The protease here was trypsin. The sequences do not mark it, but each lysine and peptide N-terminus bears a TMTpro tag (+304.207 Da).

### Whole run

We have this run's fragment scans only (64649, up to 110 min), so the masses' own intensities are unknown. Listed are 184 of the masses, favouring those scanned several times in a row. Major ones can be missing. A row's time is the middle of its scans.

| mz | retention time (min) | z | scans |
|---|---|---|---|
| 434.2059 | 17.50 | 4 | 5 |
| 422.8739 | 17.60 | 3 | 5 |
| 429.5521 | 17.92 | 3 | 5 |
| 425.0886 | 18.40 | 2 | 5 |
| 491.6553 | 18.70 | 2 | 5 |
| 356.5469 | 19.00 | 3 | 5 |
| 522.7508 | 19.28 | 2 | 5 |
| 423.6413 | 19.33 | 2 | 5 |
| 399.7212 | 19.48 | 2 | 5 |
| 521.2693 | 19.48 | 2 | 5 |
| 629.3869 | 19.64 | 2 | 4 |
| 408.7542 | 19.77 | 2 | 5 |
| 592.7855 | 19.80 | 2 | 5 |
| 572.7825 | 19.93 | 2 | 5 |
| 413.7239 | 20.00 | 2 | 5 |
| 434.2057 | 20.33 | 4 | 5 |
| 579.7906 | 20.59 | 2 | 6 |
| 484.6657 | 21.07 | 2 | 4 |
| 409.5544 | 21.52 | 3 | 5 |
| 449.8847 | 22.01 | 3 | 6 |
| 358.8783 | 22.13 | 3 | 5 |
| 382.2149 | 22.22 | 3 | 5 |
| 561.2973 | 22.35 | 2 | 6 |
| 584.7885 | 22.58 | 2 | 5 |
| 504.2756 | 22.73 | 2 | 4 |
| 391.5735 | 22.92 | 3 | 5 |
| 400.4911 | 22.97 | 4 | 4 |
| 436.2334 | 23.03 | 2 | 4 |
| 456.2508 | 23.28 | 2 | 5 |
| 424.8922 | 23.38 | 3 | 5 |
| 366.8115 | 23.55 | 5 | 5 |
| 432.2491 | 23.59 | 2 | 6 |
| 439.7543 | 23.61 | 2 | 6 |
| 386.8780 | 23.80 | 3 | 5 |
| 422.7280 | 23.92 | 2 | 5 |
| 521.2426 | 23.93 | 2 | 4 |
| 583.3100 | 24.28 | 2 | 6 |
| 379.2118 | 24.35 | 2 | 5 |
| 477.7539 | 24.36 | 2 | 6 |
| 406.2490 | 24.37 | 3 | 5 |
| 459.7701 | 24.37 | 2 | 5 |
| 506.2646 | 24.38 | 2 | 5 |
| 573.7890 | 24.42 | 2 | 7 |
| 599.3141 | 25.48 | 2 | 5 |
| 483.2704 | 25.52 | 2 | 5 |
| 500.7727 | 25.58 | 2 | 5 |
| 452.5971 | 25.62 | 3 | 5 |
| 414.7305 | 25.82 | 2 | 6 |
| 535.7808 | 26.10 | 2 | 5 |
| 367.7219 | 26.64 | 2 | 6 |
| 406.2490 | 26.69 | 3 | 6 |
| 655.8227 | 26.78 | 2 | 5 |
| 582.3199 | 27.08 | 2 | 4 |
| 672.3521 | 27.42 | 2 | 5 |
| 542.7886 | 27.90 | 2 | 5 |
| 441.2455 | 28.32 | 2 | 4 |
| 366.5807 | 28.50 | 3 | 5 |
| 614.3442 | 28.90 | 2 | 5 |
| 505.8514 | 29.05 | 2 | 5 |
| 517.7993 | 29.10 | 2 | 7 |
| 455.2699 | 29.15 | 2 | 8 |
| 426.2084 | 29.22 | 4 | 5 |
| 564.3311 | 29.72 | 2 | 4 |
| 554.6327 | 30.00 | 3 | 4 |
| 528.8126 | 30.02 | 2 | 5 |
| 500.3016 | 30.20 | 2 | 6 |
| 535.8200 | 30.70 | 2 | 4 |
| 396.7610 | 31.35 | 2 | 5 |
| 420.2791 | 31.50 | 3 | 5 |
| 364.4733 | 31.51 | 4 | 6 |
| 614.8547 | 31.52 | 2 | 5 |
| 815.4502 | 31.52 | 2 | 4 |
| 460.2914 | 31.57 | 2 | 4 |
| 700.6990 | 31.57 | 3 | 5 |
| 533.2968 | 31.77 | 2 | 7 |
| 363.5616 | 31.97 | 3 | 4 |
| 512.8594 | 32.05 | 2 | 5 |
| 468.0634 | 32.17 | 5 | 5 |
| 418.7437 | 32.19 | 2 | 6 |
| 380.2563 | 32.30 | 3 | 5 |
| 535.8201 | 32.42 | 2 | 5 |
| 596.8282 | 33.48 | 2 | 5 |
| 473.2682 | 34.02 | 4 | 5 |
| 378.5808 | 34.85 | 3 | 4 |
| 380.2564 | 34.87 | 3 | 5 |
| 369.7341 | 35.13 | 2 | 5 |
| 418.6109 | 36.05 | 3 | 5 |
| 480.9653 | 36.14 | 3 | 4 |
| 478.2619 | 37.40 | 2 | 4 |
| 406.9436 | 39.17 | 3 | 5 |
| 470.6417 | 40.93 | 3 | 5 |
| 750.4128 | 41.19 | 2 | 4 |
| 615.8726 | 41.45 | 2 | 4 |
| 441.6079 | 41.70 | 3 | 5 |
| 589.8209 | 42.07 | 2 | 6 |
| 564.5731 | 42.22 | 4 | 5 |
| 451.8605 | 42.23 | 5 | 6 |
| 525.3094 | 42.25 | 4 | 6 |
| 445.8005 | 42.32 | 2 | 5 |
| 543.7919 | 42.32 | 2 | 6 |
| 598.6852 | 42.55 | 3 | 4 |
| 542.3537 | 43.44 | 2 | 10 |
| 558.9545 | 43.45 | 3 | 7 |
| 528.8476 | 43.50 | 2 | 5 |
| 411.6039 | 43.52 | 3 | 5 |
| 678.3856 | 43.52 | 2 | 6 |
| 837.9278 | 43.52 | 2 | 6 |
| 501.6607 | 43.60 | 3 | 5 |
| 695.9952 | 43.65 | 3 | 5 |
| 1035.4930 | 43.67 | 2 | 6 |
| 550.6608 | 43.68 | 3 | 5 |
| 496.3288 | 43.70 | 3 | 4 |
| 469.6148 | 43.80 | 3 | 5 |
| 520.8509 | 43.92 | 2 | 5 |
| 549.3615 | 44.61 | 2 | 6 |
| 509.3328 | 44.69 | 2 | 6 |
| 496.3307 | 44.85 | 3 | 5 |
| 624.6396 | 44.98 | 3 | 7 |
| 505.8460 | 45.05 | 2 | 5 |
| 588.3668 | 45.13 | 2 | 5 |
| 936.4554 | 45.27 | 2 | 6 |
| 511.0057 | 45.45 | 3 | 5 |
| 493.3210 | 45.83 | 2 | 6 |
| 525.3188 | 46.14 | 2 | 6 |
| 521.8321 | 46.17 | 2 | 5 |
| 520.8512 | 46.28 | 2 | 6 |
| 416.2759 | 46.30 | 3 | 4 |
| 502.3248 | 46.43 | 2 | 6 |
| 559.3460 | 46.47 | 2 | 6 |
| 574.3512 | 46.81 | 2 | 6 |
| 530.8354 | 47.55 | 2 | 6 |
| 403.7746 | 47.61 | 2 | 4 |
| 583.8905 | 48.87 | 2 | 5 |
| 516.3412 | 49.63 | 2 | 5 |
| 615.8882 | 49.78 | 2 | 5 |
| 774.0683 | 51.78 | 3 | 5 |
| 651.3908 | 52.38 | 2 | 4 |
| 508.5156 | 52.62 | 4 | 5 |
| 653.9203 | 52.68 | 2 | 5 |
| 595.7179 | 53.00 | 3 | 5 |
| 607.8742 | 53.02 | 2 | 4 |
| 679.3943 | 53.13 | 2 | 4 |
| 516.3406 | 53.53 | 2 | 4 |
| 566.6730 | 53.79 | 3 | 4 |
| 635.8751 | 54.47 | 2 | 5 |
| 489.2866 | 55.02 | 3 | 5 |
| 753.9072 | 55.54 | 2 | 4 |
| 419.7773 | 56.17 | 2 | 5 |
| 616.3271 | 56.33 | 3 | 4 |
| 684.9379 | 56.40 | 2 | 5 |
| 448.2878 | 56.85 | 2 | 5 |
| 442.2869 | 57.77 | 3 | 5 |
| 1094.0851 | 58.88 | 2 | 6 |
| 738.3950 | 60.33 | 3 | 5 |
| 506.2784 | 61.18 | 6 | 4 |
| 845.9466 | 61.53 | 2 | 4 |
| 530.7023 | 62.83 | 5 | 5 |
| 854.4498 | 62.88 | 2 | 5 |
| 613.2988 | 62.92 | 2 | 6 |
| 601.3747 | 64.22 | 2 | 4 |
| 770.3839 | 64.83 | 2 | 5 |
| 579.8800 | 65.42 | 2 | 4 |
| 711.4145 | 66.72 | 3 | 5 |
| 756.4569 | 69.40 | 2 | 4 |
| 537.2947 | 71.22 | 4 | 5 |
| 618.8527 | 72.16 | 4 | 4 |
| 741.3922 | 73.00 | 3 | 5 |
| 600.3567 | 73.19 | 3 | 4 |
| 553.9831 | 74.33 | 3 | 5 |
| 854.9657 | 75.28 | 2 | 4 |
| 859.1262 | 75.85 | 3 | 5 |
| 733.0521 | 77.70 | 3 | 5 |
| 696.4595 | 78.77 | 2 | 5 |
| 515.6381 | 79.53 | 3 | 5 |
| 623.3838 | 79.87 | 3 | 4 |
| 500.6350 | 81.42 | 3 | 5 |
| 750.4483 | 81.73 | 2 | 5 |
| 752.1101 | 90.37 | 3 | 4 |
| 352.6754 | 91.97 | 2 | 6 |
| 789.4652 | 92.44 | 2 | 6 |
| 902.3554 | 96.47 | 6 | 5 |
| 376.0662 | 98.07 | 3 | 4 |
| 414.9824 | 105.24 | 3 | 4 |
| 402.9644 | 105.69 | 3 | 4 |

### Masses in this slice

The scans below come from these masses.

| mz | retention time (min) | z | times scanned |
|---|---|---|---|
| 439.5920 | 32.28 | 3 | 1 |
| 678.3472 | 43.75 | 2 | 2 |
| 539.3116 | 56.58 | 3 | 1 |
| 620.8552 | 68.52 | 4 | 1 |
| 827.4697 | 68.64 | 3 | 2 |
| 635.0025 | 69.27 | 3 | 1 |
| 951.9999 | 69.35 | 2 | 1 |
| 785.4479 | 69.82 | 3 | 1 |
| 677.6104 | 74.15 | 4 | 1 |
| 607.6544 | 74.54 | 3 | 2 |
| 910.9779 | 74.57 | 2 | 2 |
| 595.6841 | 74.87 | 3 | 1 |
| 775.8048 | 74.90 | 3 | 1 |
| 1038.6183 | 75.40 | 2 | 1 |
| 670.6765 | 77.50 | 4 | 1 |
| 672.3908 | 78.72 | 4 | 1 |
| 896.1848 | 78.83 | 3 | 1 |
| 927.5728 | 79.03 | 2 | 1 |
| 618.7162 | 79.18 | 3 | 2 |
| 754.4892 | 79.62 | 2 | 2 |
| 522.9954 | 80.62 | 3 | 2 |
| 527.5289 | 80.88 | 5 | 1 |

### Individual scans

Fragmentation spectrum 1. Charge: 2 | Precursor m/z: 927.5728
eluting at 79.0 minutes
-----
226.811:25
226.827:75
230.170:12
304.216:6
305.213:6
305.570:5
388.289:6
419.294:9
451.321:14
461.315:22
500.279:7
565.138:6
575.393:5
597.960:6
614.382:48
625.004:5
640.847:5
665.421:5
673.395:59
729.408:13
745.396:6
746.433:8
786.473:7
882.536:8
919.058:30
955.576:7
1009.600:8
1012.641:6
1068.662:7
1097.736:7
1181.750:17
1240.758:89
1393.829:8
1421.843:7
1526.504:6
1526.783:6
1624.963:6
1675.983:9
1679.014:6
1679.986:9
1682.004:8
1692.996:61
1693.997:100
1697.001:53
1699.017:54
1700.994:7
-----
Rank 1: RPDLILLDYK
Posterior probability: 0.99
Labelled peaks:
-----
226.811:25 none
226.827:75 none
230.170:12 none
304.216:6 none
305.213:6 tag ion
305.570:5 none
388.289:6 none
419.294:9 none
451.321:14 y1
461.315:22 b1
500.279:7 none
565.138:6 none
575.393:5 none
597.960:6 none
614.382:48 y2
625.004:5 none
640.847:5 none
665.421:5 internal PDLILL
673.395:59 b3
729.408:13 y3
745.396:6 none
746.433:8 none
786.473:7 b4
882.536:8 b5-17
919.058:30 p-17(2+)
955.576:7 y5
1009.600:8 none
1012.641:6 b6
1068.662:7 y6
1097.736:7 none
1181.750:17 y7
1240.758:89 b8
1393.829:8 y9
1421.843:7 none
1526.504:6 none
1526.783:6 none
1624.963:6 none
1675.983:9 none
1679.014:6 none
1679.986:9 none
1682.004:8 none
1692.996:61 none
1693.997:100 none
1697.001:53 none
1699.017:54 none
1700.994:7 none
-----

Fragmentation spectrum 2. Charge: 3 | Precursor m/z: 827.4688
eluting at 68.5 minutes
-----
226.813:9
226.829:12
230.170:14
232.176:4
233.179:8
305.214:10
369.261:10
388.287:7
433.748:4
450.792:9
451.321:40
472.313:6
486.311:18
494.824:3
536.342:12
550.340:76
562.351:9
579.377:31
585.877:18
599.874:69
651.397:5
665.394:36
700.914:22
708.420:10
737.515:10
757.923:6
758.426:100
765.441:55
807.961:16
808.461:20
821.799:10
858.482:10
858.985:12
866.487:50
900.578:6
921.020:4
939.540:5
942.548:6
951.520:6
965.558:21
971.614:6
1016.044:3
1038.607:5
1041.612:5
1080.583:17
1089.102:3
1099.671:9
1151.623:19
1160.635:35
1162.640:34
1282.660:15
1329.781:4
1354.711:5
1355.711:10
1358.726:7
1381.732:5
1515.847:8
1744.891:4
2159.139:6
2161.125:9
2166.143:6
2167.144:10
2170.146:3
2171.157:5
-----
Rank 1: KYAQVMADVTGEQK
Posterior probability: 0.99
Labelled peaks:
-----
226.813:9 none
226.829:12 none
230.170:14 none
232.176:4 none
233.179:8 none
305.214:10 tag ion
369.261:10 b1(2+)
388.287:7 none
433.748:4 y5(2+)
450.792:9 b2(2+)
451.321:40 y1
472.313:6 none
486.311:18 b3(2+)
494.824:3 none
536.342:12 none
550.340:76 b4(2+)
562.351:9 y2-17
579.377:31 y2
585.877:18 none
599.874:69 b5(2+)
651.397:5 none
665.394:36 b6(2+)
700.914:22 b7(2+)
708.420:10 y3
737.515:10 b1
757.923:6 none
758.426:100 b8(2+)
765.441:55 y4
807.961:16 b9(2+)
808.461:20 b9(2+)+i
821.799:10 p-17(3+)
858.482:10 b10(2+)
858.985:12 b10(2+)+i
866.487:50 y5
900.578:6 b2
921.020:4 none
939.540:5 none
942.548:6 none
951.520:6 b12(2+)
965.558:21 y6
971.614:6 b3
1016.044:3 none
1038.607:5 none
1041.612:5 none
1080.583:17 y7
1089.102:3 none
1099.671:9 b4
1151.623:19 y8
1160.635:35 none
1162.640:34 none
1282.660:15 y9
1329.781:4 b6
1354.711:5 none
1355.711:10 none
1358.726:7 none
1381.732:5 y10
1515.847:8 b8
1744.891:4 none
2159.139:6 none
2161.125:9 none
2166.143:6 none
2167.144:10 none
2170.146:3 none
2171.157:5 none
-----

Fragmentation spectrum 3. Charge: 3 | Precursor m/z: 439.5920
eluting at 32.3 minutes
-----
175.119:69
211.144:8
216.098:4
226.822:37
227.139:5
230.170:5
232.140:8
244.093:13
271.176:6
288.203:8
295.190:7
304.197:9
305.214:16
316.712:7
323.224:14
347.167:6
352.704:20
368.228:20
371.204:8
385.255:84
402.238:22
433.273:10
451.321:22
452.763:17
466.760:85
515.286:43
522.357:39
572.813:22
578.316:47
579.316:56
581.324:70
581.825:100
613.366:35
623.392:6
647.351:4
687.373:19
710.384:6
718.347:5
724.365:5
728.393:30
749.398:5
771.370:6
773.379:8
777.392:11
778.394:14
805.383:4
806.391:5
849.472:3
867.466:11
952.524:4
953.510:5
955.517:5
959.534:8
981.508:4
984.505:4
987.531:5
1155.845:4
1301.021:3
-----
Rank 1: QRDVEPIR
Posterior probability: 0.99
Labelled peaks:
-----
175.119:69 y1
211.144:8 internal PI
216.098:4 none
226.822:37 none
227.139:5 none
230.170:5 none
232.140:8 none
244.093:13 none
271.176:6 y2-17
288.203:8 y2
295.190:7 b2(2+)
304.197:9 none
305.214:16 tag ion
316.712:7 none
323.224:14 none
347.167:6 none
352.704:20 b3(2+)
368.228:20 y3-17
371.204:8 internal RDV
385.255:84 y3
402.238:22 b4(2+)
433.273:10 b1
451.321:22 none
452.763:17 none
466.760:85 b5(2+)
515.286:43 b6(2+)
522.357:39 none
572.813:22 none
578.316:47 none
579.316:56 none
581.324:70 none
581.825:100 none
613.366:35 y5
623.392:6 none
647.351:4 none
687.373:19 b3-17
710.384:6 y6-18
718.347:5 none
724.365:5 none
728.393:30 y6
749.398:5 none
771.370:6 none
773.379:8 none
777.392:11 none
778.394:14 none
805.383:4 none
806.391:5 none
849.472:3 none
867.466:11 y7-17
952.524:4 none
953.510:5 none
955.517:5 none
959.534:8 none
981.508:4 none
984.505:4 none
987.531:5 none
1155.845:4 none
1301.021:3 none
-----

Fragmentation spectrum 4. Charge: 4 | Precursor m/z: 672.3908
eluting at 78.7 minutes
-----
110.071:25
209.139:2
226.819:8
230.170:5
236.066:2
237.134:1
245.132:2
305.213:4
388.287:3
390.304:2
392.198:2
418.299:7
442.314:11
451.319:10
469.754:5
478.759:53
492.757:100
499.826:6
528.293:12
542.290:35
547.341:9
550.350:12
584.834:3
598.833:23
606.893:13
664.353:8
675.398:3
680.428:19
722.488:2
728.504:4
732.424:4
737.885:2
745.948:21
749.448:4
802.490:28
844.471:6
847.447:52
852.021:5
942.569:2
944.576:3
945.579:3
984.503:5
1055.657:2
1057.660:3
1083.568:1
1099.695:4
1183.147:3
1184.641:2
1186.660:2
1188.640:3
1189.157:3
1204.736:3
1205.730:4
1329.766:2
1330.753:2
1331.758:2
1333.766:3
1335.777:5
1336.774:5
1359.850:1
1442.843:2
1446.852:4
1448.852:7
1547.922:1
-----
Rank 1: IEQGDHVIMFLTDKK
Posterior probability: 0.99
Labelled peaks:
-----
110.071:25 H immonium
209.139:2 internal HV-28
226.819:8 none
230.170:5 none
236.066:2 none
237.134:1 internal HV
245.132:2 internal IM
305.213:4 tag ion
388.287:3 none
390.304:2 a1
392.198:2 internal IMF
418.299:7 b1
442.314:11 y2(2+)
451.319:10 y1
469.754:5 none
478.759:53 none
492.757:100 b6(2+)
499.826:6 y3(2+)
528.293:12 none
542.290:35 b7(2+)
547.341:9 b2
550.350:12 y4(2+)
584.834:3 none
598.833:23 b8(2+)
606.893:13 y5(2+)
664.353:8 b9(2+)
675.398:3 b3
680.428:19 y6(2+)
722.488:2 none
728.504:4 none
732.424:4 b4
737.885:2 b10(2+)
745.948:21 y7(2+)
749.448:4 none
802.490:28 y8(2+)
844.471:6 none
847.447:52 b5
852.021:5 y9(2+)
942.569:2 none
944.576:3 none
945.579:3 none
984.503:5 b6
1055.657:2 none
1057.660:3 none
1083.568:1 b7
1099.695:4 y4
1183.147:3 none
1184.641:2 none
1186.660:2 none
1188.640:3 none
1189.157:3 none
1204.736:3 none
1205.730:4 none
1329.766:2 none
1330.753:2 none
1331.758:2 none
1333.766:3 none
1335.777:5 none
1336.774:5 none
1359.850:1 y6
1442.843:2 none
1446.852:4 none
1448.852:7 none
1547.922:1 none
-----

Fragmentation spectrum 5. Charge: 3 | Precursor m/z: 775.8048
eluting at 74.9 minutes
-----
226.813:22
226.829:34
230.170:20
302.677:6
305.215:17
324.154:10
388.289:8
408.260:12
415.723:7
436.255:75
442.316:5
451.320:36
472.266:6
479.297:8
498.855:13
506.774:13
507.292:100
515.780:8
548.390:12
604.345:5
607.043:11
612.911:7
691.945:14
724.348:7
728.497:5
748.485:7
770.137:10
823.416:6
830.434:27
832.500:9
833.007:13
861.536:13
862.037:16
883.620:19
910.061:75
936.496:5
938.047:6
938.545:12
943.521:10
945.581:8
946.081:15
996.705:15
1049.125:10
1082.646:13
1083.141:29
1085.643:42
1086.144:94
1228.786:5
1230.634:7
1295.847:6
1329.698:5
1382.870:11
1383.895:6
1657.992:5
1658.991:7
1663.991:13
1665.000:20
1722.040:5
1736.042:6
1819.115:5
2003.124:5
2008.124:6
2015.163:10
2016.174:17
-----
Rank 1: MAPPQ[Deamidated]ISAEVLKK
Posterior probability: 0.95
Labelled peaks:
-----
226.813:22 none
226.829:34 none
230.170:20 none
302.677:6 none
305.215:17 tag ion
324.154:10 internal PPQ[Deamidated]
388.289:8 none
408.260:12 a1
415.723:7 none
436.255:75 b1
442.316:5 y2(2+)
451.320:36 y1
472.266:6 none
479.297:8 a2
498.855:13 y3(2+)
506.774:13 none
507.292:100 b2
515.780:8 none
548.390:12 y4(2+)
604.345:5 b3
607.043:11 y11(3+)
612.911:7 y5(2+)
691.945:14 y7(2+)
724.348:7 none
728.497:5 none
748.485:7 y8(2+)
770.137:10 none
823.416:6 none
830.434:27 b5
832.500:9 none
833.007:13 none
861.536:13 y10(2+)
862.037:16 y10(2+)+i
883.620:19 y2
910.061:75 y11(2+)
936.496:5 none
938.047:6 b12(2+)
938.545:12 b12(2+)+i
943.521:10 b6
945.581:8 y12(2+)
946.081:15 y12(2+)+i
996.705:15 y3
1049.125:10 none
1082.646:13 none
1083.141:29 none
1085.643:42 none
1086.144:94 none
1228.786:5 none
1230.634:7 b9
1295.847:6 y6
1329.698:5 b10
1382.870:11 none
1383.895:6 none
1657.992:5 none
1658.991:7 none
1663.991:13 none
1665.000:20 none
1722.040:5 none
1736.042:6 none
1819.115:5 y11
2003.124:5 none
2008.124:6 none
2015.163:10 none
2016.174:17 none
-----

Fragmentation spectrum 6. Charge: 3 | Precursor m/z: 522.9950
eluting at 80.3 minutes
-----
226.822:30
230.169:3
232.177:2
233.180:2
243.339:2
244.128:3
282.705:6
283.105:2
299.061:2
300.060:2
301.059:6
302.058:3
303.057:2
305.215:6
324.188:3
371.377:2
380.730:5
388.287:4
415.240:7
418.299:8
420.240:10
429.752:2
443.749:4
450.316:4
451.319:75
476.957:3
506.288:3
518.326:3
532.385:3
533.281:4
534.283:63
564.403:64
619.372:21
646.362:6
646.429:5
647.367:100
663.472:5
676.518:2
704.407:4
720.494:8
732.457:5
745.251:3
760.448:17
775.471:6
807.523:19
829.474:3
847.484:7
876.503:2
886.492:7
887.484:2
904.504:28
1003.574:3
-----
Rank 1: DNLLSGVLK
Posterior probability: 0.99
Labelled peaks:
-----
226.822:30 none
230.169:3 none
232.177:2 none
233.180:2 none
243.339:2 none
244.128:3 internal SGV
282.705:6 y2(2+)
283.105:2 none
299.061:2 none
300.060:2 none
301.059:6 none
302.058:3 none
303.057:2 none
305.215:6 tag ion
324.188:3 none
371.377:2 none
380.730:5 none
388.287:4 none
415.240:7 none
418.299:8 none
420.240:10 b1
429.752:2 none
443.749:4 none
450.316:4 none
451.319:75 y1
476.957:3 none
506.288:3 a2
518.326:3 none
532.385:3 none
533.281:4 none
534.283:63 b2
564.403:64 y2
619.372:21 a3
646.362:6 none
646.429:5 none
647.367:100 b3
663.472:5 y3
676.518:2 none
704.407:4 none
720.494:8 y4
732.457:5 a4
745.251:3 none
760.448:17 b4
775.471:6 none
807.523:19 y5
829.474:3 b5-18
847.484:7 b5
876.503:2 none
886.492:7 b6-18
887.484:2 b6-17
904.504:28 b6
1003.574:3 b7
-----

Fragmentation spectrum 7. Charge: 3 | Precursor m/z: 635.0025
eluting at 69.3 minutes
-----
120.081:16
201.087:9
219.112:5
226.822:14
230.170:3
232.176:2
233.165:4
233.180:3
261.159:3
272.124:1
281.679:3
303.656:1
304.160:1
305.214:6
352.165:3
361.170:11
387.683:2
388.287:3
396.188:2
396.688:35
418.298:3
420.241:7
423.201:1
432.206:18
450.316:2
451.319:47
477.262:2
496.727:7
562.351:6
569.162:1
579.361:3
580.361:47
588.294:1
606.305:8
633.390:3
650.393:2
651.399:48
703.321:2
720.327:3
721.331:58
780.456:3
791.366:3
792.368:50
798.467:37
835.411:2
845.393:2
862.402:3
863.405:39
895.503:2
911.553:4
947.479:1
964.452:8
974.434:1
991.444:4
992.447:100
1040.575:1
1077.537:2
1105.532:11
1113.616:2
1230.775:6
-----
Rank 1: DGEDAAEIFAEK
Posterior probability: 0.99
Labelled peaks:
-----
120.081:16 F immonium
201.087:9 internal AE
219.112:5 internal FA
226.822:14 none
230.170:3 none
232.176:2 none
233.165:4 internal IF-28
233.180:3 none
261.159:3 internal IF
272.124:1 internal AAE
281.679:3 y2-18(2+)
303.656:1 none
304.160:1 none
305.214:6 tag ion
352.165:3 none
361.170:11 none
387.683:2 none
388.287:3 none
396.188:2 none
396.688:35 none
418.298:3 none
420.241:7 b1
423.201:1 none
432.206:18 none
450.316:2 none
451.319:47 y1
477.262:2 b2
496.727:7 none
562.351:6 y2-18
569.162:1 none
579.361:3 none
580.361:47 y2
588.294:1 b3-18
606.305:8 b3
633.390:3 y3-18
650.393:2 none
651.399:48 y3
703.321:2 b4-18
720.327:3 none
721.331:58 b4
780.456:3 y4-18
791.366:3 none
792.368:50 b5
798.467:37 y4
835.411:2 a6
845.393:2 b6-18
862.402:3 none
863.405:39 b6
895.503:2 none
911.553:4 y5
947.479:1 none
964.452:8 a7
974.434:1 b7-18
991.444:4 none
992.447:100 b7
1040.575:1 none
1077.537:2 a8
1105.532:11 b8
1113.616:2 none
1230.775:6 none
-----

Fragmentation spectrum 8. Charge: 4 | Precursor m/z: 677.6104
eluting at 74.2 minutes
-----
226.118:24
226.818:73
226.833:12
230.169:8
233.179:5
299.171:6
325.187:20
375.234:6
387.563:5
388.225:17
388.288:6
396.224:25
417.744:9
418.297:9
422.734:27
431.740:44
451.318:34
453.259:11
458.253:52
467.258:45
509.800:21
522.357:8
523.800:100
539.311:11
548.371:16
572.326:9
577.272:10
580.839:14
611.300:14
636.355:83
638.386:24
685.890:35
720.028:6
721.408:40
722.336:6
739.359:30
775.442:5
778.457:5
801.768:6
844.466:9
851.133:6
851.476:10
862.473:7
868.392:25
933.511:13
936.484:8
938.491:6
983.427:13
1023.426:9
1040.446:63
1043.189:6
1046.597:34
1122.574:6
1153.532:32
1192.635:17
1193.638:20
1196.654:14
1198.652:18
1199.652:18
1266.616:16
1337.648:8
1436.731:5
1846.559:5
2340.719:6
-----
Rank 1: FSVHSALPQVALLGDEGAANHNR
Posterior probability: 0.99
Labelled peaks:
-----
226.118:24 internal PQ
226.818:73 none
226.833:12 none
230.169:8 none
233.179:5 none
299.171:6 internal QVA
325.187:20 internal PQV
375.234:6 none
387.563:5 none
388.225:17 b4(2+)
388.288:6 none
396.224:25 internal PQVA
417.744:9 none
418.297:9 none
422.734:27 b5-18(2+)
431.740:44 b5(2+)
451.318:34 none
453.259:11 none
458.253:52 b6-18(2+)
467.258:45 b6(2+)
509.800:21 none
522.357:8 none
523.800:100 b7(2+)
539.311:11 b2
548.371:16 none
572.326:9 b8(2+)
577.272:10 y11(2+)
580.839:14 none
611.300:14 y5
636.355:83 b9(2+)
638.386:24 b3
685.890:35 b10(2+)
720.028:6 none
721.408:40 b11(2+)
722.336:6 y7-17
739.359:30 y7
775.442:5 b4
778.457:5 none
801.768:6 none
844.466:9 b5-18
851.133:6 none
851.476:10 none
862.473:7 b5
868.392:25 y8
933.511:13 b6
936.484:8 none
938.491:6 none
983.427:13 y9
1023.426:9 y10-17
1040.446:63 y10
1043.189:6 none
1046.597:34 b7
1122.574:6 none
1153.532:32 y11
1192.635:17 none
1193.638:20 none
1196.654:14 none
1198.652:18 none
1199.652:18 none
1266.616:16 y12
1337.648:8 y13
1436.731:5 y14
1846.559:5 none
2340.719:6 none
-----

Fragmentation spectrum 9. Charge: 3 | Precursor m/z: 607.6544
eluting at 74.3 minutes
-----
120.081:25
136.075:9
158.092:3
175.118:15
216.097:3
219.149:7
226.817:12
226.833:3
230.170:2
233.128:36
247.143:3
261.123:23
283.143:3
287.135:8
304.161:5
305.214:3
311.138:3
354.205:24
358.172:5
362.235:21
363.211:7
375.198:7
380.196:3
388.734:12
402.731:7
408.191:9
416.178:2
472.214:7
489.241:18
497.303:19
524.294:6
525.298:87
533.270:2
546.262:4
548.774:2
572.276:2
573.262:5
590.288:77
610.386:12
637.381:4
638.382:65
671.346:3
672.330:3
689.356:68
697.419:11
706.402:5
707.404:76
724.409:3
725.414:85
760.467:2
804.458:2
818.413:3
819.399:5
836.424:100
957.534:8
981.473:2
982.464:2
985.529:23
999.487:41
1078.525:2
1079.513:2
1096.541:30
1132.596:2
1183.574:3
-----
Rank 1: GYLSPYFVTNAER
Posterior probability: 0.99
Labelled peaks:
-----
120.081:25 F immonium
136.075:9 Y immonium
158.092:3 y1-17
175.118:15 y1
216.097:3 internal TN
219.149:7 internal FV-28
226.817:12 none
226.833:3 none
230.170:2 none
233.128:36 internal PY-28
247.143:3 internal FV
261.123:23 internal PY
283.143:3 internal YF-28
287.135:8 y2-17
304.161:5 y2
305.214:3 tag ion
311.138:3 internal YF
354.205:24 none
358.172:5 y3-17
362.235:21 b1
363.211:7 none
375.198:7 y3
380.196:3 none
388.734:12 none
402.731:7 none
408.191:9 internal PYF
416.178:2 internal TNAE
472.214:7 y4-17
489.241:18 y4
497.303:19 a2
524.294:6 none
525.298:87 b2
533.270:2 none
546.262:4 none
548.774:2 y9(2+)
572.276:2 y5-18
573.262:5 y5-17
590.288:77 y5
610.386:12 a3
637.381:4 none
638.382:65 b3
671.346:3 y6-18
672.330:3 y6-17
689.356:68 y6
697.419:11 a4
706.402:5 none
707.404:76 b4-18
724.409:3 none
725.414:85 b4
760.467:2 none
804.458:2 b5-18
818.413:3 y7-18
819.399:5 y7-17
836.424:100 y7
957.534:8 a6
981.473:2 y8-18
982.464:2 y8-17
985.529:23 b6
999.487:41 y8
1078.525:2 y9-18
1079.513:2 y9-17
1096.541:30 y9
1132.596:2 b7
1183.574:3 y10
-----

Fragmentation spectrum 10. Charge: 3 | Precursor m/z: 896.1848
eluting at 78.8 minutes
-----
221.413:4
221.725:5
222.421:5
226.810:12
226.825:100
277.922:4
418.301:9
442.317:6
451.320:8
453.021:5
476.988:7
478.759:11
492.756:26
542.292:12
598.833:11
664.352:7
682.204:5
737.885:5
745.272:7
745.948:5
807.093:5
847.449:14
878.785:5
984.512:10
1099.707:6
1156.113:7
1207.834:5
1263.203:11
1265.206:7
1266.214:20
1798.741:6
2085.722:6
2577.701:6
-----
Same neutral mass as scan 4, at another charge and at about the same time. Recurring here: scan 4's b7(2+), b8(2+), b9(2+), b10(2+), y1, y2(2+), y4 and y7(2+).
Rank 1: IEQGDHVIMFLTDKK
Posterior probability: 0.99
Labelled peaks:
-----
221.413:4 none
221.725:5 none
222.421:5 none
226.810:12 none
226.825:100 none
277.922:4 none
418.301:9 b1
442.317:6 y2(2+)
451.320:8 y1
453.021:5 none
476.988:7 none
478.759:11 none
492.756:26 b6(2+)
542.292:12 b7(2+)
598.833:11 b8(2+)
664.352:7 b9(2+)
682.204:5 none
737.885:5 b10(2+)
745.272:7 none
745.948:5 y7(2+)
807.093:5 none
847.449:14 b5
878.785:5 none
984.512:10 b6
1099.707:6 y4
1156.113:7 none
1207.834:5 none
1263.203:11 none
1265.206:7 none
1266.214:20 none
1798.741:6 none
2085.722:6 none
2577.701:6 none
-----

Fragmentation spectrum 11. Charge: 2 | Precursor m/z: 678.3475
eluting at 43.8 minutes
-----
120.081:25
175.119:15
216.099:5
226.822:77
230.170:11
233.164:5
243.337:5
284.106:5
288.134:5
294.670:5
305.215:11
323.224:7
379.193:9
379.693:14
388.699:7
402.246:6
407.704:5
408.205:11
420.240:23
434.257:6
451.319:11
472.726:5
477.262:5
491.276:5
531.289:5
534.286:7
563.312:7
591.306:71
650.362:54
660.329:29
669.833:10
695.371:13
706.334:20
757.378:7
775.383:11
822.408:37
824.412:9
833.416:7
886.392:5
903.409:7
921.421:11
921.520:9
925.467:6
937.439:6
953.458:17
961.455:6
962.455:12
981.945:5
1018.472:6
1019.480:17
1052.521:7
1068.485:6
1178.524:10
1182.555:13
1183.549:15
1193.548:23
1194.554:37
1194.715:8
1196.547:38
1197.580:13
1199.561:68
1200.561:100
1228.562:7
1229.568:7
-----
Rank 1: NDGDSQFIR
Posterior probability: 0.99
Labelled peaks:
-----
120.081:25 F immonium
175.119:15 y1
216.099:5 none
226.822:77 none
230.170:11 none
233.164:5 none
243.337:5 none
284.106:5 none
288.134:5 none
294.670:5 none
305.215:11 tag ion
323.224:7 none
379.193:9 none
379.693:14 none
388.699:7 none
402.246:6 none
407.704:5 none
408.205:11 none
420.240:23 none
434.257:6 none
451.319:11 none
472.726:5 none
477.262:5 none
491.276:5 none
531.289:5 none
534.286:7 b2
563.312:7 a3
591.306:71 b3
650.362:54 y5
660.329:29 none
669.833:10 p-17(2+)
695.371:13 none
706.334:20 b4
757.378:7 none
775.383:11 none
822.408:37 y7
824.412:9 none
833.416:7 none
886.392:5 none
903.409:7 b6-18
921.421:11 b6
921.520:9 none
925.467:6 none
937.439:6 y8
953.458:17 none
961.455:6 none
962.455:12 none
981.945:5 none
1018.472:6 none
1019.480:17 none
1052.521:7 none
1068.485:6 b7
1178.524:10 none
1182.555:13 none
1183.549:15 none
1193.548:23 none
1194.554:37 none
1194.715:8 none
1196.547:38 none
1197.580:13 none
1199.561:68 none
1200.561:100 none
1228.562:7 none
1229.568:7 none
-----
Another precursor seems to contribute: FQDEEVQR, charge 2, m/z 677.85; its peaks: 402.246 y3, 531.289 y4, 660.329 y5, 695.371 b3, 824.412 b4, 953.458 b5, 1052.521 b6

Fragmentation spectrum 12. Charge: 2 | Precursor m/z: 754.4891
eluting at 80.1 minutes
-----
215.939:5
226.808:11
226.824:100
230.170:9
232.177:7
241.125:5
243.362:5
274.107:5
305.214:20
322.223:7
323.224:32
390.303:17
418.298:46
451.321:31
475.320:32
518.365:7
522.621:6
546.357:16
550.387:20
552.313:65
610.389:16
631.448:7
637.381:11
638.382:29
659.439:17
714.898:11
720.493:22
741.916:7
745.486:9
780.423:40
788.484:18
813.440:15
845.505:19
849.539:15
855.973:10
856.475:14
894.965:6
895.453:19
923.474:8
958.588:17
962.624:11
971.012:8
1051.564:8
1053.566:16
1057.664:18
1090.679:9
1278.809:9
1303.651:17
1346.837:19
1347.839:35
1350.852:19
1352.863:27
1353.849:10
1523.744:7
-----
Rank 1: LGAIEGIVK
Posterior probability: 0.99
Labelled peaks:
-----
215.939:5 none
226.808:11 none
226.824:100 none
230.170:9 none
232.177:7 none
241.125:5 none
243.362:5 none
274.107:5 none
305.214:20 tag ion
322.223:7 none
323.224:32 none
390.303:17 a1
418.298:46 b1
451.321:31 y1
475.320:32 b2
518.365:7 a3
522.621:6 none
546.357:16 b3
550.387:20 y2
552.313:65 none
610.389:16 none
631.448:7 a4
637.381:11 none
638.382:29 none
659.439:17 b4
714.898:11 none
720.493:22 y4
741.916:7 none
745.486:9 p-18(2+)
780.423:40 none
788.484:18 b5
813.440:15 none
845.505:19 b6
849.539:15 y5
855.973:10 none
856.475:14 none
894.965:6 none
895.453:19 none
923.474:8 none
958.588:17 b7
962.624:11 y6
971.012:8 none
1051.564:8 none
1053.566:16 none
1057.664:18 b8
1090.679:9 y8
1278.809:9 none
1303.651:17 none
1346.837:19 none
1347.839:35 none
1350.852:19 none
1352.863:27 none
1353.849:10 none
1523.744:7 none
-----

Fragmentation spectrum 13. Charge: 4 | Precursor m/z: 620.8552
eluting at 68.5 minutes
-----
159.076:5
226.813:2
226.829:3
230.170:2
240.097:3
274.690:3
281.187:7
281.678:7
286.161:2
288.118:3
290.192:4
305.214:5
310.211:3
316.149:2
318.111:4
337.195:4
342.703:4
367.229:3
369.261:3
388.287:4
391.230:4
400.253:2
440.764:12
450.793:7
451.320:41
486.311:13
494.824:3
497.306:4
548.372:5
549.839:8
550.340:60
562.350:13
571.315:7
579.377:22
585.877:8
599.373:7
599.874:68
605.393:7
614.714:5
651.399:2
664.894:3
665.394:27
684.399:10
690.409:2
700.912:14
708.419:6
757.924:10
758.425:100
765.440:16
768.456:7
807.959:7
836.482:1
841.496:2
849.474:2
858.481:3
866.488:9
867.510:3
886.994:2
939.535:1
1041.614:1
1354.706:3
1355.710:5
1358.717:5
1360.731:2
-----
The same neutral mass as scan 2, at another charge and at about the same time. Recurring here: that scan's b8(2+), b9(2+), b10(2+), y1, y2, y3, y4 and y5.
Rank 1: KYAQVMADVTGEQK
Posterior probability: 0.99
Labelled peaks:
-----
159.076:5 internal TG
226.813:2 none
226.829:3 none
230.170:2 none
240.097:3 none
274.690:3 none
281.187:7 none
281.678:7 y2-17(2+)
286.161:2 none
288.118:3 internal TGE
290.192:4 y2(2+)
305.214:5 tag ion
310.211:3 none
316.149:2 internal DVT
318.111:4 internal MAD
337.195:4 none
342.703:4 none
367.229:3 none
369.261:3 b1(2+)
388.287:4 none
391.230:4 none
400.253:2 none
440.764:12 none
450.793:7 b2(2+)
451.320:41 y1
486.311:13 b3(2+)
494.824:3 none
497.306:4 none
548.372:5 none
549.839:8 none
550.340:60 b4(2+)
562.350:13 y2-17
571.315:7 none
579.377:22 y2
585.877:8 none
599.373:7 none
599.874:68 b5(2+)
605.393:7 none
614.714:5 none
651.399:2 none
664.894:3 none
665.394:27 b6(2+)
684.399:10 none
690.409:2 y3-18
700.912:14 b7(2+)
708.419:6 y3
757.924:10 none
758.425:100 b8(2+)
765.440:16 y4
768.456:7 none
807.959:7 b9(2+)
836.482:1 none
841.496:2 none
849.474:2 none
858.481:3 b10(2+)
866.488:9 y5
867.510:3 none
886.994:2 b11(2+)
939.535:1 none
1041.614:1 none
1354.706:3 none
1355.710:5 none
1358.717:5 none
1360.731:2 none
-----

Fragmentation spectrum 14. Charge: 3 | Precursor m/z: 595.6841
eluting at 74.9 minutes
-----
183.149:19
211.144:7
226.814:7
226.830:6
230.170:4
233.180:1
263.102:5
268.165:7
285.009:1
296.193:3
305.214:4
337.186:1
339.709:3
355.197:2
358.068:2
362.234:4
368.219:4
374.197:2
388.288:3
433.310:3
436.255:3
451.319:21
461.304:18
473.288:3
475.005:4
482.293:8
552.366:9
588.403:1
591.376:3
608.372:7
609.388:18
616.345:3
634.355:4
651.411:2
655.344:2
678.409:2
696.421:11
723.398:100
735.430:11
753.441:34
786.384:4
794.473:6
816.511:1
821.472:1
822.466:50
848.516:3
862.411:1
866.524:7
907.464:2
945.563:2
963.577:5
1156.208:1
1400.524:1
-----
Rank 1: GVFDVPIGSGTK
Posterior probability: 0.99
Labelled peaks:
-----
183.149:19 internal PI-28
211.144:7 internal PI
226.814:7 none
226.830:6 none
230.170:4 none
233.180:1 none
263.102:5 internal FD
268.165:7 internal PIG
285.009:1 none
296.193:3 y3-18(2+)
305.214:4 tag ion
337.186:1 none
339.709:3 y4-18(2+)
355.197:2 internal PIGS
358.068:2 none
362.234:4 b1
368.219:4 y5-18(2+)
374.197:2 none
388.288:3 none
433.310:3 a2
436.255:3 none
451.319:21 y1
461.304:18 b2
473.288:3 y7-18(2+)
475.005:4 none
482.293:8 y7(2+)
552.366:9 y2
588.403:1 none
591.376:3 y3-18
608.372:7 b3
609.388:18 y3
616.345:3 none
634.355:4 none
651.411:2 none
655.344:2 none
678.409:2 y4-18
696.421:11 y4
723.398:100 b4
735.430:11 y5-18
753.441:34 y5
786.384:4 none
794.473:6 a5
816.511:1 none
821.472:1 none
822.466:50 b5
848.516:3 y6-18
862.411:1 none
866.524:7 y6
907.464:2 none
945.563:2 y7-18
963.577:5 y7
1156.208:1 none
1400.524:1 none
-----

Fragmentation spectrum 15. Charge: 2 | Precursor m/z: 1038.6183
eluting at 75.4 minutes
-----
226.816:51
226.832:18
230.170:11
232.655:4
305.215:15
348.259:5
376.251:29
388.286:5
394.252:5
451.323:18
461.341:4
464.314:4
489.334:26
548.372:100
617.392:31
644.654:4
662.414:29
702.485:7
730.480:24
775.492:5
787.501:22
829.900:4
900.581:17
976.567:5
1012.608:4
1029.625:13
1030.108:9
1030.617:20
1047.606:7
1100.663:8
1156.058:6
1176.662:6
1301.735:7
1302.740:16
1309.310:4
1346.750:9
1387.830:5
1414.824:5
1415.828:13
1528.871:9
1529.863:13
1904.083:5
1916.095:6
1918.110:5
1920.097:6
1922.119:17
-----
Rank 1: ALQLGIEASNINPK
Posterior probability: 0.99
Labelled peaks:
-----
226.816:51 none
226.832:18 none
230.170:11 none
232.655:4 none
305.215:15 tag ion
348.259:5 a1
376.251:29 b1
388.286:5 none
394.252:5 none
451.323:18 y1
461.341:4 a2
464.314:4 none
489.334:26 b2
548.372:100 y2
617.392:31 b3
644.654:4 none
662.414:29 y3
702.485:7 a4
730.480:24 b4
775.492:5 y4
787.501:22 b5
829.900:4 none
900.581:17 b6
976.567:5 y6
1012.608:4 b7-17
1029.625:13 b7
1030.108:9 p-17(2+)
1030.617:20 p-17(2+)+i
1047.606:7 y7
1100.663:8 b8
1156.058:6 none
1176.662:6 y8
1301.735:7 b10
1302.740:16 none
1309.310:4 none
1346.750:9 y10
1387.830:5 none
1414.824:5 b11
1415.828:13 none
1528.871:9 b12
1529.863:13 b12+i
1904.083:5 none
1916.095:6 none
1918.110:5 none
1920.097:6 none
1922.119:17 none
-----

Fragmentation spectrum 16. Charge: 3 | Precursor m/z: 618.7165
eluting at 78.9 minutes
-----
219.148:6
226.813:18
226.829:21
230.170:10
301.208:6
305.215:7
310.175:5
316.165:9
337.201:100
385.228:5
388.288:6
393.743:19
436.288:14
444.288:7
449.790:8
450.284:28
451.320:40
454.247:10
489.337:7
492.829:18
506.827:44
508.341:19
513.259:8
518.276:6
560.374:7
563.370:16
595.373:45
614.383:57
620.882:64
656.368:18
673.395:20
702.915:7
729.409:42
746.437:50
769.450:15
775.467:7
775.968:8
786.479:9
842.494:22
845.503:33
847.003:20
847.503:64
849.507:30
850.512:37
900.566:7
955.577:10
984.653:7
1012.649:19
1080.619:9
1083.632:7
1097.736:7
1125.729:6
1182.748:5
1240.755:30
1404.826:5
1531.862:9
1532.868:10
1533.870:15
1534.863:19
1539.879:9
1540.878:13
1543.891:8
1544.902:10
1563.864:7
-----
Same neutral mass as scan 1, in a different charge state and at about the same time. Shared peaks include that scan's b3, b4, b6, b8, y1, y2, y3 and y5.
Rank 1: RPDLILLDYK
Posterior probability: 0.99
Labelled peaks:
-----
219.148:6 none
226.813:18 none
226.829:21 none
230.170:10 none
301.208:6 none
305.215:7 tag ion
310.175:5 none
316.165:9 none
337.201:100 b3(2+)
385.228:5 b4-17(2+)
388.288:6 none
393.743:19 b4(2+)
436.288:14 none
444.288:7 none
449.790:8 none
450.284:28 b5(2+)
451.320:40 y1
454.247:10 none
489.337:7 none
492.829:18 none
506.827:44 b6(2+)
508.341:19 none
513.259:8 none
518.276:6 none
560.374:7 none
563.370:16 b7(2+)
595.373:45 none
614.383:57 y2
620.882:64 b8(2+)
656.368:18 b3-17
673.395:20 b3
702.915:7 none
729.409:42 y3
746.437:50 none
769.450:15 b4-17
775.467:7 none
775.968:8 none
786.479:9 b4
842.494:22 y4
845.503:33 none
847.003:20 none
847.503:64 none
849.507:30 none
850.512:37 none
900.566:7 none
955.577:10 y5
984.653:7 a6
1012.649:19 b6
1080.619:9 none
1083.632:7 none
1097.736:7 a7
1125.729:6 b7
1182.748:5 none
1240.755:30 b8
1404.826:5 none
1531.862:9 none
1532.868:10 none
1533.870:15 none
1534.863:19 none
1539.879:9 none
1540.878:13 none
1543.891:8 none
1544.902:10 none
1563.864:7 none
-----

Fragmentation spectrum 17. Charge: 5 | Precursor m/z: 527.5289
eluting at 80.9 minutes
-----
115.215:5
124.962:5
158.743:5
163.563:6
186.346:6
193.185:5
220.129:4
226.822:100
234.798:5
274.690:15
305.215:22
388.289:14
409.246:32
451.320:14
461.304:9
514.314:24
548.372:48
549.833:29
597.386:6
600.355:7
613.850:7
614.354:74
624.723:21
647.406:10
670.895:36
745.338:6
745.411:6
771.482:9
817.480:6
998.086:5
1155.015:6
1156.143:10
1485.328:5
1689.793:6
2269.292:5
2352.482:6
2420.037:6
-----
Rank 1: RLQDPLAELVKVDPK
Posterior probability: 0.99
Labelled peaks:
-----
115.215:5 none
124.962:5 none
158.743:5 none
163.563:6 none
186.346:6 none
193.185:5 none
220.129:4 none
226.822:100 none
234.798:5 none
274.690:15 y2(2+)
305.215:22 tag ion
388.289:14 none
409.246:32 b4(2+)
451.320:14 y1
461.304:9 none
514.314:24 b6(2+)
548.372:48 y2
549.833:29 b7(2+)
597.386:6 none
600.355:7 none
613.850:7 none
614.354:74 b8(2+)
624.723:21 b11(3+)
647.406:10 internal KVD
670.895:36 b9(2+)
745.338:6 none
745.411:6 none
771.482:9 none
817.480:6 b4
998.086:5 none
1155.015:6 none
1156.143:10 none
1485.328:5 none
1689.793:6 none
2269.292:5 none
2352.482:6 none
2420.037:6 none
-----

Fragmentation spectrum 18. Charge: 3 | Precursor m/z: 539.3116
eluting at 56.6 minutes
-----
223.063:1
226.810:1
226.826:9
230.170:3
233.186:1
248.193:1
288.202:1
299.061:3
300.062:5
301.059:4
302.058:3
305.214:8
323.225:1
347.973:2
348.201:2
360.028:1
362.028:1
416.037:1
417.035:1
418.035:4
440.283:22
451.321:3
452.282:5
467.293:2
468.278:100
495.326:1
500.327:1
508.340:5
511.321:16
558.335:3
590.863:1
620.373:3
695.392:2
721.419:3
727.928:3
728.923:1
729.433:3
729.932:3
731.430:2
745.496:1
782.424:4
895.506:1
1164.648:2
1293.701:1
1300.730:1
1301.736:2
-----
Rank 1: FPATISHQAALR
Posterior probability: 0.90
Labelled peaks:
-----
223.063:1 none
226.810:1 none
226.826:9 none
230.170:3 none
233.186:1 none
248.193:1 none
288.202:1 y2
299.061:3 none
300.062:5 none
301.059:4 none
302.058:3 none
305.214:8 tag ion
323.225:1 none
347.973:2 none
348.201:2 y6(2+)
360.028:1 none
362.028:1 none
416.037:1 none
417.035:1 none
418.035:4 none
440.283:22 none
451.321:3 none
452.282:5 b1
467.293:2 none
468.278:100 none
495.326:1 none
500.327:1 none
508.340:5 none
511.321:16 none
558.335:3 y5
590.863:1 none
620.373:3 b3
695.392:2 y6
721.419:3 b4
727.928:3 none
728.923:1 none
729.433:3 none
729.932:3 none
731.430:2 none
745.496:1 none
782.424:4 y7
895.506:1 y8
1164.648:2 y11
1293.701:1 none
1300.730:1 none
1301.736:2 none
-----

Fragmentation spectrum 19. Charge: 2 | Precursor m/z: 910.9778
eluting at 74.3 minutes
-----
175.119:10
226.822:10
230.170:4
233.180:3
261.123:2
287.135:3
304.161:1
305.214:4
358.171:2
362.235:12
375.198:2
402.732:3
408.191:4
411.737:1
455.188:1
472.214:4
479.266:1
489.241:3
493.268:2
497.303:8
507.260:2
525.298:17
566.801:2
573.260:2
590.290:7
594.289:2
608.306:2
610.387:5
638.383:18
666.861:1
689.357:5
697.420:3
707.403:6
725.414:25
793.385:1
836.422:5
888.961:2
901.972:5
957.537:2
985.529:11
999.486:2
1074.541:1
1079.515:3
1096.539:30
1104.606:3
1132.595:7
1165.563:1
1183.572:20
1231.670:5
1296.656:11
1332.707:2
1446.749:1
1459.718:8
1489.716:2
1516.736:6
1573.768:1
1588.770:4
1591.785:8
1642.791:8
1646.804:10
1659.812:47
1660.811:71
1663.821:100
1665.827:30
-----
The same neutral mass as scan 9, in a different charge state and at about the same time. The peaks in common include scan 9's y3, y4, y5, y6, y7, y8, y9 and y10.
Rank 1: GYLSPYFVTNAER
Posterior probability: 0.99
Labelled peaks:
-----
175.119:10 y1
226.822:10 none
230.170:4 none
233.180:3 none
261.123:2 internal PY
287.135:3 y2-17
304.161:1 y2
305.214:4 tag ion
358.171:2 y3-17
362.235:12 b1
375.198:2 y3
402.732:3 none
408.191:4 internal PYF
411.737:1 none
455.188:1 none
472.214:4 y4-17
479.266:1 none
489.241:3 y4
493.268:2 none
497.303:8 a2
507.260:2 internal PYFV
525.298:17 b2
566.801:2 none
573.260:2 y5-17
590.290:7 y5
594.289:2 none
608.306:2 internal PYFVT
610.387:5 a3
638.383:18 b3
666.861:1 none
689.357:5 y6
697.420:3 a4
707.403:6 b4-18
725.414:25 b4
793.385:1 none
836.422:5 y7
888.961:2 none
901.972:5 p-18(2+)
957.537:2 a6
985.529:11 b6
999.486:2 y8
1074.541:1 none
1079.515:3 y9-17
1096.539:30 y9
1104.606:3 a7
1132.595:7 b7
1165.563:1 y10-18
1183.572:20 y10
1231.670:5 b8
1296.656:11 y11
1332.707:2 b9
1446.749:1 b10
1459.718:8 y12
1489.716:2 none
1516.736:6 none
1573.768:1 none
1588.770:4 none
1591.785:8 none
1642.791:8 none
1646.804:10 none
1659.812:47 none
1660.811:71 none
1663.821:100 none
1665.827:30 none
-----

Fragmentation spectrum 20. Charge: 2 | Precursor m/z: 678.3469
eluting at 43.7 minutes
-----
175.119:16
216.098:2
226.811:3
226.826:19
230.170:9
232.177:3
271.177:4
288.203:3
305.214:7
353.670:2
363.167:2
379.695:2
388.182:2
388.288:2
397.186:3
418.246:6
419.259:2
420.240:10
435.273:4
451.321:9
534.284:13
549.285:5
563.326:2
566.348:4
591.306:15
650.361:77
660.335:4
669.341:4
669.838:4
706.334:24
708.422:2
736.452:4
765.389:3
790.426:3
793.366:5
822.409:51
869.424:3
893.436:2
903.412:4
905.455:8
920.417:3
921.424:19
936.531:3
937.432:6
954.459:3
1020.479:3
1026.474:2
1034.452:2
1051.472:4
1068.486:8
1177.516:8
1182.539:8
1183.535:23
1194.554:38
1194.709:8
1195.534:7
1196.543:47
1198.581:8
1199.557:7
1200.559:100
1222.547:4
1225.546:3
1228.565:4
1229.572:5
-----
The same precursor as scan 11 and at about the same time. The peaks in common include that scan's b3, b4, b6, b7, y1, y5, y7 and y8.
Rank 1: NDGDSQFIR
Posterior probability: 0.99
Labelled peaks:
-----
175.119:16 y1
216.098:2 internal SQ
226.811:3 none
226.826:19 none
230.170:9 none
232.177:3 none
271.177:4 y2-17
288.203:3 y2
305.214:7 tag ion
353.670:2 none
363.167:2 internal SQF
379.695:2 none
388.182:2 none
388.288:2 none
397.186:3 none
418.246:6 y3-17
419.259:2 b1
420.240:10 none
435.273:4 y3
451.321:9 none
534.284:13 b2
549.285:5 none
563.326:2 y4
566.348:4 none
591.306:15 b3
650.361:77 y5
660.335:4 none
669.341:4 p-18(2+)
669.838:4 p-17(2+)
706.334:24 b4
708.422:2 none
736.452:4 none
765.389:3 y6
790.426:3 none
793.366:5 b5
822.409:51 y7
869.424:3 none
893.436:2 none
903.412:4 b6-18
905.455:8 none
920.417:3 y8-17
921.424:19 b6
936.531:3 none
937.432:6 y8
954.459:3 none
1020.479:3 none
1026.474:2 none
1034.452:2 none
1051.472:4 b7-17
1068.486:8 b7
1177.516:8 none
1182.539:8 none
1183.535:23 none
1194.554:38 none
1194.709:8 none
1195.534:7 none
1196.543:47 none
1198.581:8 none
1199.557:7 none
1200.559:100 none
1222.547:4 none
1225.546:3 none
1228.565:4 none
1229.572:5 none
-----

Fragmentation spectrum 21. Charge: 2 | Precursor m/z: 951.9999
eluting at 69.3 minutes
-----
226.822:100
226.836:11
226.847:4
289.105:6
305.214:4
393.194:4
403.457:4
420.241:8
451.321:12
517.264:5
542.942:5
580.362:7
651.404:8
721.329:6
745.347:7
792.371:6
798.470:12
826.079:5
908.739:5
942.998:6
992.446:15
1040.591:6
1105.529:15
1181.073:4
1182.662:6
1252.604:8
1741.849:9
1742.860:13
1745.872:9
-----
The same neutral mass as scan 7, at another charge and at about the same time. Recurring here: that scan's b4, b5, b7, b8, y1, y2, y3 and y4.
Rank 1: DGEDAAEIFAEK
Posterior probability: 0.99
Labelled peaks:
-----
226.822:100 none
226.836:11 none
226.847:4 none
289.105:6 none
305.214:4 tag ion
393.194:4 none
403.457:4 none
420.241:8 b1
451.321:12 y1
517.264:5 none
542.942:5 none
580.362:7 y2
651.404:8 y3
721.329:6 b4
745.347:7 none
792.371:6 b5
798.470:12 y4
826.079:5 none
908.739:5 none
942.998:6 p-18(2+)
992.446:15 b7
1040.591:6 y6
1105.529:15 b8
1181.073:4 none
1182.662:6 y8
1252.604:8 b9
1741.849:9 none
1742.860:13 none
1745.872:9 none
-----

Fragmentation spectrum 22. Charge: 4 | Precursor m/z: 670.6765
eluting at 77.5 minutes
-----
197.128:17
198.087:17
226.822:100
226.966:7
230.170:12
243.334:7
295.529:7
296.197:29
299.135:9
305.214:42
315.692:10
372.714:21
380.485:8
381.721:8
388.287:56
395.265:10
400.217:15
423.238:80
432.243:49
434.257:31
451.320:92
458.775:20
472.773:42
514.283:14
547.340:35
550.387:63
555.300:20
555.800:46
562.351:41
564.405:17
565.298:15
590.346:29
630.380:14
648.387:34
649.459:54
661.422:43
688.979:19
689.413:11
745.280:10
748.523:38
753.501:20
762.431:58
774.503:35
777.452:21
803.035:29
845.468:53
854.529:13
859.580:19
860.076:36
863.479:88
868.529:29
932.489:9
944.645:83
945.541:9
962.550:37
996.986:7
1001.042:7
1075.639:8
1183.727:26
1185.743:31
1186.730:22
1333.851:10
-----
Rank 1: EITNTVIVEKPVVVVK
Posterior probability: 0.99
Labelled peaks:
-----
197.128:17 internal PV
198.087:17 none
226.822:100 none
226.966:7 none
230.170:12 none
243.334:7 none
295.529:7 none
296.197:29 internal PVV
299.135:9 none
305.214:42 tag ion
315.692:10 none
372.714:21 none
380.485:8 none
381.721:8 none
388.287:56 none
395.265:10 internal PVVV
400.217:15 none
423.238:80 none
432.243:49 none
434.257:31 b1
451.320:92 y1
458.775:20 none
472.773:42 none
514.283:14 none
547.340:35 b2
550.387:63 y2
555.300:20 none
555.800:46 none
562.351:41 internal EK
564.405:17 none
565.298:15 none
590.346:29 none
630.380:14 b3-18
648.387:34 b3
649.459:54 y3
661.422:43 internal VEK
688.979:19 y7(2+)
689.413:11 none
745.280:10 none
748.523:38 y4
753.501:20 y8(2+)
762.431:58 b4
774.503:35 internal IVEK
777.452:21 none
803.035:29 y9(2+)
845.468:53 b5-18
854.529:13 none
859.580:19 y10(2+)
860.076:36 y10(2+)+i
863.479:88 b5
868.529:29 b10(2+)
932.489:9 none
944.645:83 y6
945.541:9 none
962.550:37 b6
996.986:7 none
1001.042:7 none
1075.639:8 b7
1183.727:26 none
1185.743:31 none
1186.730:22 none
1333.851:10 none
-----

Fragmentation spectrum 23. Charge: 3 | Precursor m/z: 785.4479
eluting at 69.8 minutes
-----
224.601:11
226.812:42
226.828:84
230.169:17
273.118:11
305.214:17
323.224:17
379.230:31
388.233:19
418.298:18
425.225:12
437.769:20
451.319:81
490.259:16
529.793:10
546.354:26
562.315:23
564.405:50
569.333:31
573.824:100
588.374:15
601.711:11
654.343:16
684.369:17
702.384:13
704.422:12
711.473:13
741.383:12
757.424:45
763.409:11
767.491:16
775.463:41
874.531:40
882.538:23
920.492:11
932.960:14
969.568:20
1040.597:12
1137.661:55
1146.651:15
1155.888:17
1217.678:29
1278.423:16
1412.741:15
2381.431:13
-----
Rank 1: LQGTAVSNAAPASGNFLK
Posterior probability: 0.99
Labelled peaks:
-----
224.601:11 none
226.812:42 none
226.828:84 none
230.169:17 none
273.118:11 internal SNA
305.214:17 tag ion
323.224:17 none
379.230:31 none
388.233:19 none
418.298:18 b1
425.225:12 none
437.769:20 none
451.319:81 y1
490.259:16 none
529.793:10 none
546.354:26 b2
562.315:23 none
564.405:50 y2
569.333:31 y8(2+)
573.824:100 none
588.374:15 none
601.711:11 none
654.343:16 none
684.369:17 none
702.384:13 none
704.422:12 b4
711.473:13 y3
741.383:12 none
757.424:45 none
763.409:11 none
767.491:16 none
775.463:41 b5
874.531:40 b6
882.538:23 y5
920.492:11 none
932.960:14 none
969.568:20 y6
1040.597:12 y7
1137.661:55 y8
1146.651:15 b9
1155.888:17 none
1217.678:29 b10
1278.423:16 none
1412.741:15 none
2381.431:13 none
-----

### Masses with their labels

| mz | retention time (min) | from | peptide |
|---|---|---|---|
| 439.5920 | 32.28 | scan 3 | QRDVEPIR |
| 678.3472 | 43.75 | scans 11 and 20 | NDGDSQFIR |
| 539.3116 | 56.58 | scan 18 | FPATISHQAALR |
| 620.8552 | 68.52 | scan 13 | KYAQVMADVTGEQK |
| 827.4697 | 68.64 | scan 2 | KYAQVMADVTGEQK |
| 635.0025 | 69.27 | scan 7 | DGEDAAEIFAEK |
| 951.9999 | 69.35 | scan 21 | DGEDAAEIFAEK |
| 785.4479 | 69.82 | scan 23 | LQGTAVSNAAPASGNFLK |
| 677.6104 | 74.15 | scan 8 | FSVHSALPQVALLGDEGAANHNR |
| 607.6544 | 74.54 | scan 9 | GYLSPYFVTNAER |
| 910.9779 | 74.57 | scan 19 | GYLSPYFVTNAER |
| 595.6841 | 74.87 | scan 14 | GVFDVPIGSGTK |
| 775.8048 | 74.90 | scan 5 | MAPPQ[Deamidated]ISAEVLKK |
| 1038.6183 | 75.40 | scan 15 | ALQLGIEASNINPK |
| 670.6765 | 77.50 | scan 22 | EITNTVIVEKPVVVVK |
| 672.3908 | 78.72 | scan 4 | IEQGDHVIMFLTDKK |
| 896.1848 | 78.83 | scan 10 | IEQGDHVIMFLTDKK |
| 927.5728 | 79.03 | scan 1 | RPDLILLDYK |
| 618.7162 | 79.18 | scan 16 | RPDLILLDYK |
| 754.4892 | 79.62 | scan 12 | LGAIEGIVK |
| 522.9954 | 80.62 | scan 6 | DNLLSGVLK |
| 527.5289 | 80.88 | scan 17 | RLQDPLAELVKVDPK |